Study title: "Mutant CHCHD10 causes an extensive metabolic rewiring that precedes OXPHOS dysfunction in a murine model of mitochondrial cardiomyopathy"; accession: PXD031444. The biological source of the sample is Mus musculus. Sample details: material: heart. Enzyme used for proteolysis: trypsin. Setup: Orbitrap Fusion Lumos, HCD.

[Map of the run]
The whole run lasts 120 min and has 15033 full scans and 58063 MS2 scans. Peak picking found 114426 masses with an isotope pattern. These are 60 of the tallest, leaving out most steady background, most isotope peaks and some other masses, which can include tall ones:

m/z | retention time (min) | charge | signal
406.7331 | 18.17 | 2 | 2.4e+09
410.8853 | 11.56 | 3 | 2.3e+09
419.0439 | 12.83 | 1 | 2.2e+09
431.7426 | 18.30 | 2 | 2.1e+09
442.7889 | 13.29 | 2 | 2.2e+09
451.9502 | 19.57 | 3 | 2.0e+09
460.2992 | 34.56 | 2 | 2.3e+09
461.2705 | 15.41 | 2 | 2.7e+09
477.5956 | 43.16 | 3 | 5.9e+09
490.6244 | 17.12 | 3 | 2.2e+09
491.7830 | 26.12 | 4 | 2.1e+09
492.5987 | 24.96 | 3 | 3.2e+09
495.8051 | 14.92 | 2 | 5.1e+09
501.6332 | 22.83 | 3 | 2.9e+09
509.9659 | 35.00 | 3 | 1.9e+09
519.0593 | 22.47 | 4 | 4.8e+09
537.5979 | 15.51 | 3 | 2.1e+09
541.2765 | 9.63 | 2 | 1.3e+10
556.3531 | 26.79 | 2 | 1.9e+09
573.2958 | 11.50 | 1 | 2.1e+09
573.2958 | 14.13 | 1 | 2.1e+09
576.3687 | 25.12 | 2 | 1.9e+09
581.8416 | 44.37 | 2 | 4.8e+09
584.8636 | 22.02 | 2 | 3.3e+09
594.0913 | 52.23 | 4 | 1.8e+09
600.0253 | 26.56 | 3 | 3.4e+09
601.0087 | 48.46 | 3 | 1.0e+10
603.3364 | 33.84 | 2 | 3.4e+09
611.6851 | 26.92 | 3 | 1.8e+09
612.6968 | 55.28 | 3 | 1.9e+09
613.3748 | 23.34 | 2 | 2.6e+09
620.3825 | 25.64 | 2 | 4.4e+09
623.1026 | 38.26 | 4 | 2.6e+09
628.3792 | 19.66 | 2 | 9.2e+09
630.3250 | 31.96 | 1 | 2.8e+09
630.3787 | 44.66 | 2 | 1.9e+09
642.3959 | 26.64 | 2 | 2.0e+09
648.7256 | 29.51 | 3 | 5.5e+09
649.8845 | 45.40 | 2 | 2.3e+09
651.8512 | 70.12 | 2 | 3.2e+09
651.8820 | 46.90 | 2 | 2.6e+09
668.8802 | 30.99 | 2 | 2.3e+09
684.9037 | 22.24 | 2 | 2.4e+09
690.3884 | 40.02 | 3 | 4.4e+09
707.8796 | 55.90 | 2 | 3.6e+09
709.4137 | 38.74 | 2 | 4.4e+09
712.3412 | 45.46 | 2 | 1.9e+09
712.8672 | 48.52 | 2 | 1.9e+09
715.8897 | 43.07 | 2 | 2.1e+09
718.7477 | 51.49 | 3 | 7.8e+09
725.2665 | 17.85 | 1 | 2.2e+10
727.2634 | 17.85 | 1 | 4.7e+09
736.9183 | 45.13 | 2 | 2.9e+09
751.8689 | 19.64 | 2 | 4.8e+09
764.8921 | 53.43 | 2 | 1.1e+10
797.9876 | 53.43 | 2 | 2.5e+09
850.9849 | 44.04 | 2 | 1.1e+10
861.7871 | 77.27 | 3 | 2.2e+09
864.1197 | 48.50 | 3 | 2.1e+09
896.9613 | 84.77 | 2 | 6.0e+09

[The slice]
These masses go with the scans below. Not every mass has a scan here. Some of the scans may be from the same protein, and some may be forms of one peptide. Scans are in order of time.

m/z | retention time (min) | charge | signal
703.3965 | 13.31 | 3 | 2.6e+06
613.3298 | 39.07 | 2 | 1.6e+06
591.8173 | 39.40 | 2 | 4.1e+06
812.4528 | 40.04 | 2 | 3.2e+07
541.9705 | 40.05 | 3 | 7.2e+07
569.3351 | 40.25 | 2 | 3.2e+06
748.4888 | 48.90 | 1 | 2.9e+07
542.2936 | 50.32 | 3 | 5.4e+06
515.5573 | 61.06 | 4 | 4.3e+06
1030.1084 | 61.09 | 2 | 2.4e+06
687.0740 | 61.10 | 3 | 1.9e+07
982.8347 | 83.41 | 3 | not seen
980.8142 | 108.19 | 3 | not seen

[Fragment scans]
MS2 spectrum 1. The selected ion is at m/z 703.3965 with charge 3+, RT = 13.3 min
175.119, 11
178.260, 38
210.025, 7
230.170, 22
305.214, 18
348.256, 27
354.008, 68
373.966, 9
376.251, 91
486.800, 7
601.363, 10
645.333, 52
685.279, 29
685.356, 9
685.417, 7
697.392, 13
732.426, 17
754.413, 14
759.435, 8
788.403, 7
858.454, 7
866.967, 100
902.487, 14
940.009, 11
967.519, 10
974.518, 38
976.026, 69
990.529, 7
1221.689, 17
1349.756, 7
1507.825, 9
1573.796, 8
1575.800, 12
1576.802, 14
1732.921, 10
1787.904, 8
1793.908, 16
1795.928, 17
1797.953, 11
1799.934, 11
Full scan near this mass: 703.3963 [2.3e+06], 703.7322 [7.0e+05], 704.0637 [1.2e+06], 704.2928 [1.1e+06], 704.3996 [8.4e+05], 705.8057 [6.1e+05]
Proposed peptide: [TMTpro]-APQGTQGSK[TMTpro]PAQSSR, probability 90%
Peak labels:
175.119, 11 (y1)
178.260, 38 (?)
210.025, 7 (?)
230.170, 22 (?)
305.214, 18 (cleaved tag)
348.256, 27 (a1)
354.008, 68 (?)
373.966, 9 (?)
376.251, 91 (b1)
486.800, 7 (?)
601.363, 10 (b3)
645.333, 52 (y6)
685.279, 29 (?)
685.356, 9 (?)
685.417, 7 (?)
697.392, 13 (parent-H2O+++)
732.426, 17 (b9++)
754.413, 14 (y12++)
759.435, 8 (b5)
788.403, 7 (?)
858.454, 7 (y14-NH3++)
866.967, 100 (y14++)
902.487, 14 (?)
940.009, 11 (?)
967.519, 10 (?)
974.518, 38 (?)
976.026, 69 (?)
990.529, 7 (?)
1221.689, 17 (y9)
1349.756, 7 (y10)
1507.825, 9 (y12)
1573.796, 8 (?)
1575.800, 12 (?)
1576.802, 14 (?)
1732.921, 10 (y14)
1787.904, 8 (?)
1793.908, 16 (?)
1795.928, 17 (?)
1797.953, 11 (?)
1799.934, 11 (?)

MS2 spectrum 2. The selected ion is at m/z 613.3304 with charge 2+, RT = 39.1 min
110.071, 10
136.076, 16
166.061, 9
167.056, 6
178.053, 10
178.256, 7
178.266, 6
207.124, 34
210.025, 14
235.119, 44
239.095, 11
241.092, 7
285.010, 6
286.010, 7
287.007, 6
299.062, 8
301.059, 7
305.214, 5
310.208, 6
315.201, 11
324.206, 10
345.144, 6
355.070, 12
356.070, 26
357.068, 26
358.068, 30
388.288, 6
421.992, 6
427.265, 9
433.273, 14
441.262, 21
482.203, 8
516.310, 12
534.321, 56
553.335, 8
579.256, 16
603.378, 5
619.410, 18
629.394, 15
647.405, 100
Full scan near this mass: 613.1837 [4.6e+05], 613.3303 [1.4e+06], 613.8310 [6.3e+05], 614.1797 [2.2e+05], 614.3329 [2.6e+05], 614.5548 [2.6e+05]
Proposed peptide: [TMTpro]-QTIPHYY, probability 95%
Peak labels:
110.071, 10 (Imm-H)
136.076, 16 (Imm-Y)
166.061, 9 (?)
167.056, 6 (?)
178.053, 10 (?)
178.256, 7 (?)
178.266, 6 (?)
207.124, 34 (int(PH-CO))
210.025, 14 (?)
235.119, 44 (int(PH))
239.095, 11 (?)
241.092, 7 (?)
285.010, 6 (?)
286.010, 7 (?)
287.007, 6 (?)
299.062, 8 (?)
301.059, 7 (?)
305.214, 5 (cleaved tag)
310.208, 6 (?)
315.201, 11 (?)
324.206, 10 (?)
345.144, 6 (y2)
355.070, 12 (?)
356.070, 26 (?)
357.068, 26 (?)
358.068, 30 (?)
388.288, 6 (?)
421.992, 6 (?)
427.265, 9 (?)
433.273, 14 (b1)
441.262, 21 (b5++)
482.203, 8 (y3)
516.310, 12 (b2-H2O)
534.321, 56 (b2)
553.335, 8 (?)
579.256, 16 (y4)
603.378, 5 (?)
619.410, 18 (a3)
629.394, 15 (b3-H2O)
647.405, 100 (b3)

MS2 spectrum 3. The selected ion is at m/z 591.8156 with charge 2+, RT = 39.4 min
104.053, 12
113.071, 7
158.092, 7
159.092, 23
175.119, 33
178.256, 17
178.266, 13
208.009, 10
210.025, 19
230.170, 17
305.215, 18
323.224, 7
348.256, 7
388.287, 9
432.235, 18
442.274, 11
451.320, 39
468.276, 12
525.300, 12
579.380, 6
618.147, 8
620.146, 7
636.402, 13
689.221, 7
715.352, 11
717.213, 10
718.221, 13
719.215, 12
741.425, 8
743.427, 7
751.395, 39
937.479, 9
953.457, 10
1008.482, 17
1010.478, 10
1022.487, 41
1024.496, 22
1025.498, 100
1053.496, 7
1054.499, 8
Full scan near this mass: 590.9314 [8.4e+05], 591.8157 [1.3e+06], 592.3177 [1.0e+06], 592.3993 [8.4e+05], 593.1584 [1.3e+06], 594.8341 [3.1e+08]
Proposed peptide: [TMTpro]-YGPEWAR, probability 98%
Peak labels:
104.053, 12 (?)
113.071, 7 (?)
158.092, 7 (y1-NH3)
159.092, 23 (Imm-W)
175.119, 33 (y1)
178.256, 17 (?)
178.266, 13 (?)
208.009, 10 (?)
210.025, 19 (?)
230.170, 17 (?)
305.215, 18 (cleaved tag)
323.224, 7 (?)
348.256, 7 (?)
388.287, 9 (?)
432.235, 18 (y3)
442.274, 11 (?)
451.320, 39 (?)
468.276, 12 (b1)
525.300, 12 (b2)
579.380, 6 (?)
618.147, 8 (?)
620.146, 7 (?)
636.402, 13 (?)
689.221, 7 (?)
715.352, 11 (y6)
717.213, 10 (?)
718.221, 13 (?)
719.215, 12 (?)
741.425, 8 (?)
743.427, 7 (?)
751.395, 39 (b4)
937.479, 9 (b5)
953.457, 10 (?)
1008.482, 17 (?)
1010.478, 10 (?)
1022.487, 41 (?)
1024.496, 22 (?)
1025.498, 100 (?)
1053.496, 7 (?)
1054.499, 8 (?)

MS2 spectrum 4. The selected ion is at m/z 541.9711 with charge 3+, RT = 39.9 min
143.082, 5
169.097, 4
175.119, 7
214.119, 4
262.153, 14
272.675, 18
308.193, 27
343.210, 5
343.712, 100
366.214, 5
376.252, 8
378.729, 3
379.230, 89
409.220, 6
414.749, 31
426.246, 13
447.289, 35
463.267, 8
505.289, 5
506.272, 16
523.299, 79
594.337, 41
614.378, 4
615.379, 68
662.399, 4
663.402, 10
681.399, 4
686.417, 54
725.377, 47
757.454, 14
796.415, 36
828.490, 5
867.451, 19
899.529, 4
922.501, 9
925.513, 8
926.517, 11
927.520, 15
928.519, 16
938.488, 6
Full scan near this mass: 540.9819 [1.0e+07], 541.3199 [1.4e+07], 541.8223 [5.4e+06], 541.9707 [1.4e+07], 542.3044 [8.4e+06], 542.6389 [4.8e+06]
Proposed peptide: [TMTpro]-AAPAAAAAMAPPGPR, probability 99%
Peak labels:
143.082, 5 (int(AA))
169.097, 4 (int(AP))
175.119, 7 (y1)
214.119, 4 (int(AAA))
262.153, 14 (y5++)
272.675, 18 (?)
308.193, 27 (?)
343.210, 5 (?)
343.712, 100 (?)
366.214, 5 (?)
376.252, 8 (b1)
378.729, 3 (?)
379.230, 89 (?)
409.220, 6 (y4-NH3)
414.749, 31 (?)
426.246, 13 (y4)
447.289, 35 (b2)
463.267, 8 (?)
505.289, 5 (?)
506.272, 16 (y5-NH3)
523.299, 79 (y5)
594.337, 41 (y6)
614.378, 4 (?)
615.379, 68 (b4)
662.399, 4 (?)
663.402, 10 (?)
681.399, 4 (?)
686.417, 54 (b5)
725.377, 47 (y7)
757.454, 14 (b6)
796.415, 36 (y8)
828.490, 5 (b7)
867.451, 19 (y9)
899.529, 4 (b8)
922.501, 9 (?)
925.513, 8 (?)
926.517, 11 (?)
927.520, 15 (?)
928.519, 16 (?)
938.488, 6 (y10)

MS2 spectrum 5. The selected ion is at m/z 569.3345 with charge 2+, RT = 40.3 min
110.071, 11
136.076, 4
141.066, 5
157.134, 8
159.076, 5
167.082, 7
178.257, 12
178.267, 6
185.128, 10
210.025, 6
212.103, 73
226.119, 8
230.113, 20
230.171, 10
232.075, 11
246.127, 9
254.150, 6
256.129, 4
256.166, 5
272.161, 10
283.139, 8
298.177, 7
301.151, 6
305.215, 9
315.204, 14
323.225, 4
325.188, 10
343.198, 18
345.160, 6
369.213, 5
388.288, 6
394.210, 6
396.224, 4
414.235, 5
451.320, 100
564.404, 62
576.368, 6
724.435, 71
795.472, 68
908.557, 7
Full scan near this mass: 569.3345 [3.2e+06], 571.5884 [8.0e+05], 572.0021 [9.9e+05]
Proposed peptide: ASALAC[Carbamidomethyl]LK[TMTpro], probability 99%
Peak labels:
110.071, 11 (?)
136.076, 4 (?)
141.066, 5 (b2-H2O)
157.134, 8 (int(AL-CO))
159.076, 5 (b2)
167.082, 7 (?)
178.257, 12 (?)
178.267, 6 (?)
185.128, 10 (int(AL))
210.025, 6 (?)
212.103, 73 (b3-H2O)
226.119, 8 (?)
230.113, 20 (b3)
230.171, 10 (?)
232.075, 11 (int(AC[Carbamidomethyl]))
246.127, 9 (?)
254.150, 6 (int(SAL-H2O))
256.129, 4 (?)
256.166, 5 (int(ALA))
272.161, 10 (int(SAL))
283.139, 8 (?)
298.177, 7 (?)
301.151, 6 (?)
305.215, 9 (cleaved tag)
315.204, 14 (a4)
323.225, 4 (?)
325.188, 10 (b4-H2O)
343.198, 18 (b4)
345.160, 6 (int(LAC[Carbamidomethyl]))
369.213, 5 (?)
388.288, 6 (?)
394.210, 6 (?)
396.224, 4 (b5-H2O)
414.235, 5 (b5)
451.320, 100 (y1)
564.404, 62 (y2)
576.368, 6 (?)
724.435, 71 (y3)
795.472, 68 (y4)
908.557, 7 (y5)

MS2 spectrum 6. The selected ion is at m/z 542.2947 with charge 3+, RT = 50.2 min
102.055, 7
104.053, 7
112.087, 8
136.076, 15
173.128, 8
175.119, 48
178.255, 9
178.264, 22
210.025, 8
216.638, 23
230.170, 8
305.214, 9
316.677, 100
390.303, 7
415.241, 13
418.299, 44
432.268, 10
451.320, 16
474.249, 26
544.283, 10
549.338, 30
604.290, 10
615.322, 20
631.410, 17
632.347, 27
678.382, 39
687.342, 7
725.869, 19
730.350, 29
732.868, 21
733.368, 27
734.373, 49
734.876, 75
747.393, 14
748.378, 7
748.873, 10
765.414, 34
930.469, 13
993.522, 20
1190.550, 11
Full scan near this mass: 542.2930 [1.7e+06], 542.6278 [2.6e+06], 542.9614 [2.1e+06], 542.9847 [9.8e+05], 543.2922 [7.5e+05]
Proposed peptide: [TMTpro]-LMESLDAETRR, probability 99%
Peak labels:
102.055, 7 (Imm-E)
104.053, 7 (Imm-M)
112.087, 8 (Imm-R-NH3)
136.076, 15 (?)
173.128, 8 (?)
175.119, 48 (y1)
178.255, 9 (?)
178.264, 22 (?)
210.025, 8 (?)
216.638, 23 (y3++)
230.170, 8 (?)
305.214, 9 (cleaved tag)
316.677, 100 (y5++)
390.303, 7 (a1)
415.241, 13 (y3-NH3)
418.299, 44 (b1)
432.268, 10 (y3)
451.320, 16 (?)
474.249, 26 (y8++)
544.283, 10 (y4-NH3)
549.338, 30 (b2)
604.290, 10 (y10++)
615.322, 20 (y5-NH3)
631.410, 17 (?)
632.347, 27 (y5)
678.382, 39 (b3)
687.342, 7 (?)
725.869, 19 (?)
730.350, 29 (y6-NH3)
732.868, 21 (?)
733.368, 27 (?)
734.373, 49 (?)
734.876, 75 (?)
747.393, 14 (?)
748.378, 7 (?)
748.873, 10 (?)
765.414, 34 (b4)
930.469, 13 (y8-NH3)
993.522, 20 (b6)
1190.550, 11 (y10-NH3)

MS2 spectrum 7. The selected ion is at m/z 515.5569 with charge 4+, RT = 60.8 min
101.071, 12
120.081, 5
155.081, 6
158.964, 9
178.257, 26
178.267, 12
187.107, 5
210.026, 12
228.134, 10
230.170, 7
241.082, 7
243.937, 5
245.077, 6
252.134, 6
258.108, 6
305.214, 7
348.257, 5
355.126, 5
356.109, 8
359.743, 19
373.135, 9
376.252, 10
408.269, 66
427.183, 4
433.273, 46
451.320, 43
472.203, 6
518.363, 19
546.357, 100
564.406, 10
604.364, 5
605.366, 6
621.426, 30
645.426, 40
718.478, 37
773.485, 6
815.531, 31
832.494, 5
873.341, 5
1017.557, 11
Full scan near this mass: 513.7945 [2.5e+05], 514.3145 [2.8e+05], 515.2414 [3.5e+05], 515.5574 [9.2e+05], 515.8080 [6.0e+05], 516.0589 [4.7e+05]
Proposed peptide: [TMTpro]-AGIVQEDVQPPGLK[TMTpro], probability 99%
Peak labels:
101.071, 12 (Imm-Q)
120.081, 5 (?)
155.081, 6 (int(PG))
158.964, 9 (?)
178.257, 26 (?)
178.267, 12 (?)
187.107, 5 (?)
210.026, 12 (?)
228.134, 10 (int(VQ))
230.170, 7 (?)
241.082, 7 (?)
243.937, 5 (?)
245.077, 6 (int(ED))
252.134, 6 (int(PPG))
258.108, 6 (int(QE))
305.214, 7 (cleaved tag)
348.257, 5 (a1)
355.126, 5 (int(QED-H2O))
356.109, 8 (?)
359.743, 19 (y4++)
373.135, 9 (int(QED))
376.252, 10 (b1)
408.269, 66 (y5++)
427.183, 4 (?)
433.273, 46 (b2)
451.320, 43 (y1)
472.203, 6 (int(VQED))
518.363, 19 (a3)
546.357, 100 (b3)
564.406, 10 (y2)
604.364, 5 (?)
605.366, 6 (?)
621.426, 30 (y3)
645.426, 40 (b4)
718.478, 37 (y4)
773.485, 6 (b5)
815.531, 31 (y5)
832.494, 5 (?)
873.341, 5 (?)
1017.557, 11 (b7)

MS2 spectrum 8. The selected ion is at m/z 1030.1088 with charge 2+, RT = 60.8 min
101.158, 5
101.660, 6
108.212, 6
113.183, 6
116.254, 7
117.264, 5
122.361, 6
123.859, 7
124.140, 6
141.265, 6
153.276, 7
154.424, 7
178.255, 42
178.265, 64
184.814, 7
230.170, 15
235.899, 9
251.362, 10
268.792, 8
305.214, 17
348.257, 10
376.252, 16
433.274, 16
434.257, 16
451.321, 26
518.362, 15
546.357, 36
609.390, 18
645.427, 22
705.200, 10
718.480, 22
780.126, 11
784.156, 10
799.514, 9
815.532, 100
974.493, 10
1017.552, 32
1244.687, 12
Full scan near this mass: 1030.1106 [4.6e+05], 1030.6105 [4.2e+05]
Same neutral mass as scan 7, at another charge and at about the same time. Recurring here: scan 7's b1, b2, b3, b4, b7, y1, y4 and y5.
Proposed peptide: [TMTpro]-AGIVQEDVQPPGLK[TMTpro], probability 99%
Peak labels:
101.158, 5 (?)
101.660, 6 (?)
108.212, 6 (?)
113.183, 6 (?)
116.254, 7 (?)
117.264, 5 (?)
122.361, 6 (?)
123.859, 7 (?)
124.140, 6 (?)
141.265, 6 (?)
153.276, 7 (?)
154.424, 7 (?)
178.255, 42 (?)
178.265, 64 (?)
184.814, 7 (?)
230.170, 15 (?)
235.899, 9 (?)
251.362, 10 (?)
268.792, 8 (?)
305.214, 17 (cleaved tag)
348.257, 10 (a1)
376.252, 16 (b1)
433.274, 16 (b2)
434.257, 16 (?)
451.321, 26 (y1)
518.362, 15 (a3)
546.357, 36 (b3)
609.390, 18 (?)
645.427, 22 (b4)
705.200, 10 (?)
718.480, 22 (y4)
780.126, 11 (?)
784.156, 10 (?)
799.514, 9 (?)
815.532, 100 (y5)
974.493, 10 (?)
1017.552, 32 (b7)
1244.687, 12 (b9)

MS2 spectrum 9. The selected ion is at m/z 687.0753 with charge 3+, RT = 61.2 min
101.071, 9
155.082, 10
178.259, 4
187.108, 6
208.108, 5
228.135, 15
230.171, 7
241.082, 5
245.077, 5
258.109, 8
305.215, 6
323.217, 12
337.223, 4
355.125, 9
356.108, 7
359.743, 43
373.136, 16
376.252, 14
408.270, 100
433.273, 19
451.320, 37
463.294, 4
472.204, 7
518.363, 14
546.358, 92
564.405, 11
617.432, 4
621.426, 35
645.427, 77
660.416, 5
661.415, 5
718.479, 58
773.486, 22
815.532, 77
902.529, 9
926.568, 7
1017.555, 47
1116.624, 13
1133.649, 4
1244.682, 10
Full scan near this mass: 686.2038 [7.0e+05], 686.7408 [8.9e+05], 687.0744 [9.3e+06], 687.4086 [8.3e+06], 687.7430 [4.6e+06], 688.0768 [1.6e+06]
The same neutral mass as scan 8, in a different charge state and at about the same time. The peaks in common include scan 8's b2, b3, b4, b7, b9, y1, y4 and y5.
Proposed peptide: [TMTpro]-AGIVQEDVQPPGLK[TMTpro], probability 99%
Peak labels:
101.071, 9 (Imm-Q)
155.082, 10 (int(PG))
178.259, 4 (?)
187.108, 6 (?)
208.108, 5 (?)
228.135, 15 (int(VQ))
230.171, 7 (?)
241.082, 5 (?)
245.077, 5 (int(ED))
258.109, 8 (int(QE))
305.215, 6 (cleaved tag)
323.217, 12 (?)
337.223, 4 (?)
355.125, 9 (int(QED-H2O))
356.108, 7 (?)
359.743, 43 (y4++)
373.136, 16 (int(QED))
376.252, 14 (b1)
408.270, 100 (y5++)
433.273, 19 (b2)
451.320, 37 (y1)
463.294, 4 (?)
472.204, 7 (int(VQED))
518.363, 14 (a3)
546.358, 92 (b3)
564.405, 11 (y2)
617.432, 4 (a4)
621.426, 35 (y3)
645.427, 77 (b4)
660.416, 5 (?)
661.415, 5 (?)
718.479, 58 (y4)
773.486, 22 (b5)
815.532, 77 (y5)
902.529, 9 (b6)
926.568, 7 (y6-NH3)
1017.555, 47 (b7)
1116.624, 13 (b8)
1133.649, 4 (?)
1244.682, 10 (b9)

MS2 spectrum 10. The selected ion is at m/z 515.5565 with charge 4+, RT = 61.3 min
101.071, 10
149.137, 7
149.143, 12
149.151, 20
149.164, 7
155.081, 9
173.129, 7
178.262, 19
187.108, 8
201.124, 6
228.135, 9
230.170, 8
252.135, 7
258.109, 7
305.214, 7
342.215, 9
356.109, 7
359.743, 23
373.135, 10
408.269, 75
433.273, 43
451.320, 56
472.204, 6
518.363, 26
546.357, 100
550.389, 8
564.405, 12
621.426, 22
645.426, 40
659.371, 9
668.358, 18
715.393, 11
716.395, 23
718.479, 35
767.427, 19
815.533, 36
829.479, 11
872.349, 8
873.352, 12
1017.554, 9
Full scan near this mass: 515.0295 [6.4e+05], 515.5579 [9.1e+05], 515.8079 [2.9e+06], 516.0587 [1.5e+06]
The same precursor as scan 7. Shared peaks include that scan's b7, y1, y2, y3, y4, y4++, y5 and y5++.
Proposed peptide: [TMTpro]-AGIVQEDVQPPGLK[TMTpro], probability 99%
Peak labels:
101.071, 10 (Imm-Q)
149.137, 7 (?)
149.143, 12 (?)
149.151, 20 (?)
149.164, 7 (?)
155.081, 9 (int(PG))
173.129, 7 (?)
178.262, 19 (?)
187.108, 8 (?)
201.124, 6 (?)
228.135, 9 (int(VQ))
230.170, 8 (?)
252.135, 7 (int(PPG))
258.109, 7 (int(QE))
305.214, 7 (cleaved tag)
342.215, 9 (?)
356.109, 7 (?)
359.743, 23 (y4++)
373.135, 10 (int(QED))
408.269, 75 (y5++)
433.273, 43 (b2)
451.320, 56 (y1)
472.204, 6 (int(VQED))
518.363, 26 (a3)
546.357, 100 (b3)
550.389, 8 (?)
564.405, 12 (y2)
621.426, 22 (y3)
645.426, 40 (b4)
659.371, 9 (?)
668.358, 18 (?)
715.393, 11 (?)
716.395, 23 (?)
718.479, 35 (y4)
767.427, 19 (?)
815.533, 36 (y5)
829.479, 11 (?)
872.349, 8 (?)
873.352, 12 (?)
1017.554, 9 (b7)

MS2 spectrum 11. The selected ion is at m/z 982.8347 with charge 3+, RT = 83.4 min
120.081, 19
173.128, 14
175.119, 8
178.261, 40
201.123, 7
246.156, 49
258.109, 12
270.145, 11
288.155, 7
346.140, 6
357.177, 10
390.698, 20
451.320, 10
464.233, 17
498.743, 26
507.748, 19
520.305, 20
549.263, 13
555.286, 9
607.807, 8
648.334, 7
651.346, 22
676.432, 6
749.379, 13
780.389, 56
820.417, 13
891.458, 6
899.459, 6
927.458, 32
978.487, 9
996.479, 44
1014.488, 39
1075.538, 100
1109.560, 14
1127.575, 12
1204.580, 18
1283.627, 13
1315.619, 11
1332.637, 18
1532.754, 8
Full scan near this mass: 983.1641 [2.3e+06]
Proposed peptide: [TMTpro]-SQMEFSISSLSIQEPSAATVTSDAR, probability 90%
Peak labels:
120.081, 19 (Imm-F)
173.128, 14 (int(SI-CO))
175.119, 8 (y1)
178.261, 40 (?)
201.123, 7 (int(SI))
246.156, 49 (y2)
258.109, 12 (int(QE))
270.145, 11 (int(SIS-H2O))
288.155, 7 (int(SIS))
346.140, 6 (?)
357.177, 10 (?)
390.698, 20 (?)
451.320, 10 (?)
464.233, 17 (?)
498.743, 26 (?)
507.748, 19 (?)
520.305, 20 (b2)
549.263, 13 (y5)
555.286, 9 (?)
607.807, 8 (?)
648.334, 7 (y6)
651.346, 22 (b3)
676.432, 6 (?)
749.379, 13 (y7)
780.389, 56 (b4)
820.417, 13 (y8)
891.458, 6 (y9)
899.459, 6 (a5)
927.458, 32 (b5)
978.487, 9 (y10)
996.479, 44 (b6-H2O)
1014.488, 39 (b6)
1075.538, 100 (y11)
1109.560, 14 (b7-H2O)
1127.575, 12 (b7)
1204.580, 18 (y12)
1283.627, 13 (b9-H2O)
1315.619, 11 (y13-NH3)
1332.637, 18 (y13)
1532.754, 8 (y15)

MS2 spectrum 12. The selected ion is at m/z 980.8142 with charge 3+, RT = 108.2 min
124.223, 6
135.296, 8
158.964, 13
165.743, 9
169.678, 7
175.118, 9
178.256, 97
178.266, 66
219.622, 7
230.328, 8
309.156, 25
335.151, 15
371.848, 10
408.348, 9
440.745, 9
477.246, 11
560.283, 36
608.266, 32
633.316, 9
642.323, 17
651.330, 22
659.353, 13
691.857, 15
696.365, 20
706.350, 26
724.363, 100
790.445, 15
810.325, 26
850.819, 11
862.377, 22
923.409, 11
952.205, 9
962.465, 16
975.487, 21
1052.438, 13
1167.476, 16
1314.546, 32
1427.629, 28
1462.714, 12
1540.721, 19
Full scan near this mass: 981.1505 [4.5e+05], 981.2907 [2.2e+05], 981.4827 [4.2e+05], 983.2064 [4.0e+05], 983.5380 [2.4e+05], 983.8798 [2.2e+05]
Proposed peptide: [TMTpro]-AC[Carbamidomethyl]STPPGPQTVLIFDELSDC[Carbamidomethyl]LC[Carbamidomethyl]R, probability 99%
Peak labels:
124.223, 6 (?)
135.296, 8 (?)
158.964, 13 (?)
165.743, 9 (?)
169.678, 7 (?)
175.118, 9 (y1)
178.256, 97 (?)
178.266, 66 (?)
219.622, 7 (?)
230.328, 8 (?)
309.156, 25 (?)
335.151, 15 (y2)
371.848, 10 (?)
408.348, 9 (?)
440.745, 9 (?)
477.246, 11 (int(PPGPQ))
560.283, 36 (?)
608.266, 32 (y4)
633.316, 9 (?)
642.323, 17 (?)
651.330, 22 (?)
659.353, 13 (?)
691.857, 15 (?)
696.365, 20 (a4)
706.350, 26 (b4-H2O)
724.363, 100 (b4)
790.445, 15 (?)
810.325, 26 (y6)
850.819, 11 (?)
862.377, 22 (?)
923.409, 11 (y7)
952.205, 9 (?)
962.465, 16 (?)
975.487, 21 (b7)
1052.438, 13 (?)
1167.476, 16 (y9)
1314.546, 32 (y10)
1427.629, 28 (y11)
1462.714, 12 (?)
1540.721, 19 (y12)

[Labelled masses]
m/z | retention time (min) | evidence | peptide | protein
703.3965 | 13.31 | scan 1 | [TMTpro]-APQGTQGSK[TMTpro]PAQSSR | Uncharacterized protein C1orf198 homolog (Q8C3W1)
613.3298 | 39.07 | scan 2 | [TMTpro]-QTIPHYY | Dlat
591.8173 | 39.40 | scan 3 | [TMTpro]-YGPEWAR | Uncharacterized protein C1orf198 homolog (Q8C3W1)
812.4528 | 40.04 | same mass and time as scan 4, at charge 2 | [TMTpro]-AAPAAAAAMAPPGPR | Dlat
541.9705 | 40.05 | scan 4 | [TMTpro]-AAPAAAAAMAPPGPR | Dlat
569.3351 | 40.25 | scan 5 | ASALAC[Carbamidomethyl]LK[TMTpro] | Dlat
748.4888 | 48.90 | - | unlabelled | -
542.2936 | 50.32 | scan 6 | [TMTpro]-LMESLDAETRR | Mipep
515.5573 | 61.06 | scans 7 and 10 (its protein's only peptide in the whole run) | [TMTpro]-AGIVQEDVQPPGLK[TMTpro] | Smim20 (rests on one peptide)
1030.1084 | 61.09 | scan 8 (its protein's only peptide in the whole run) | [TMTpro]-AGIVQEDVQPPGLK[TMTpro] | Smim20 (rests on one peptide)
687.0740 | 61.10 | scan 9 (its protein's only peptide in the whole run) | [TMTpro]-AGIVQEDVQPPGLK[TMTpro] | Smim20 (rests on one peptide)
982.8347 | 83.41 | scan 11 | [TMTpro]-SQMEFSISSLSIQEPSAATVTSDAR | Uncharacterized protein C1orf198 homolog (Q8C3W1)
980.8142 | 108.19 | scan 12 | [TMTpro]-AC[Carbamidomethyl]STPPGPQTVLIFDELSDC[Carbamidomethyl]LC[Carbamidomethyl]R | Mipep

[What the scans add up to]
- Scans 1, 3 and 11: 3 peptides of Uncharacterized protein C1orf198 homolog (Q8C3W1). These scans cover residues 54-60, 130-154 and 159-173 of its 322 residues.
- Scans 2, 4 and 5: 3 peptides of Dihydrolipoyllysine-residue acetyltransferase component of pyruvate dehydrogenase complex, mitochondrial (Dlat, Q8BMF4). These scans cover residues 392-406, 436-442 and 478-485 of its 642 residues.
- Scans 6 and 12: 2 peptides of Mitochondrial intermediate peptidase (Mipep, A6H611). These scans cover residues 93-115 and 169-179 of its 711 residues.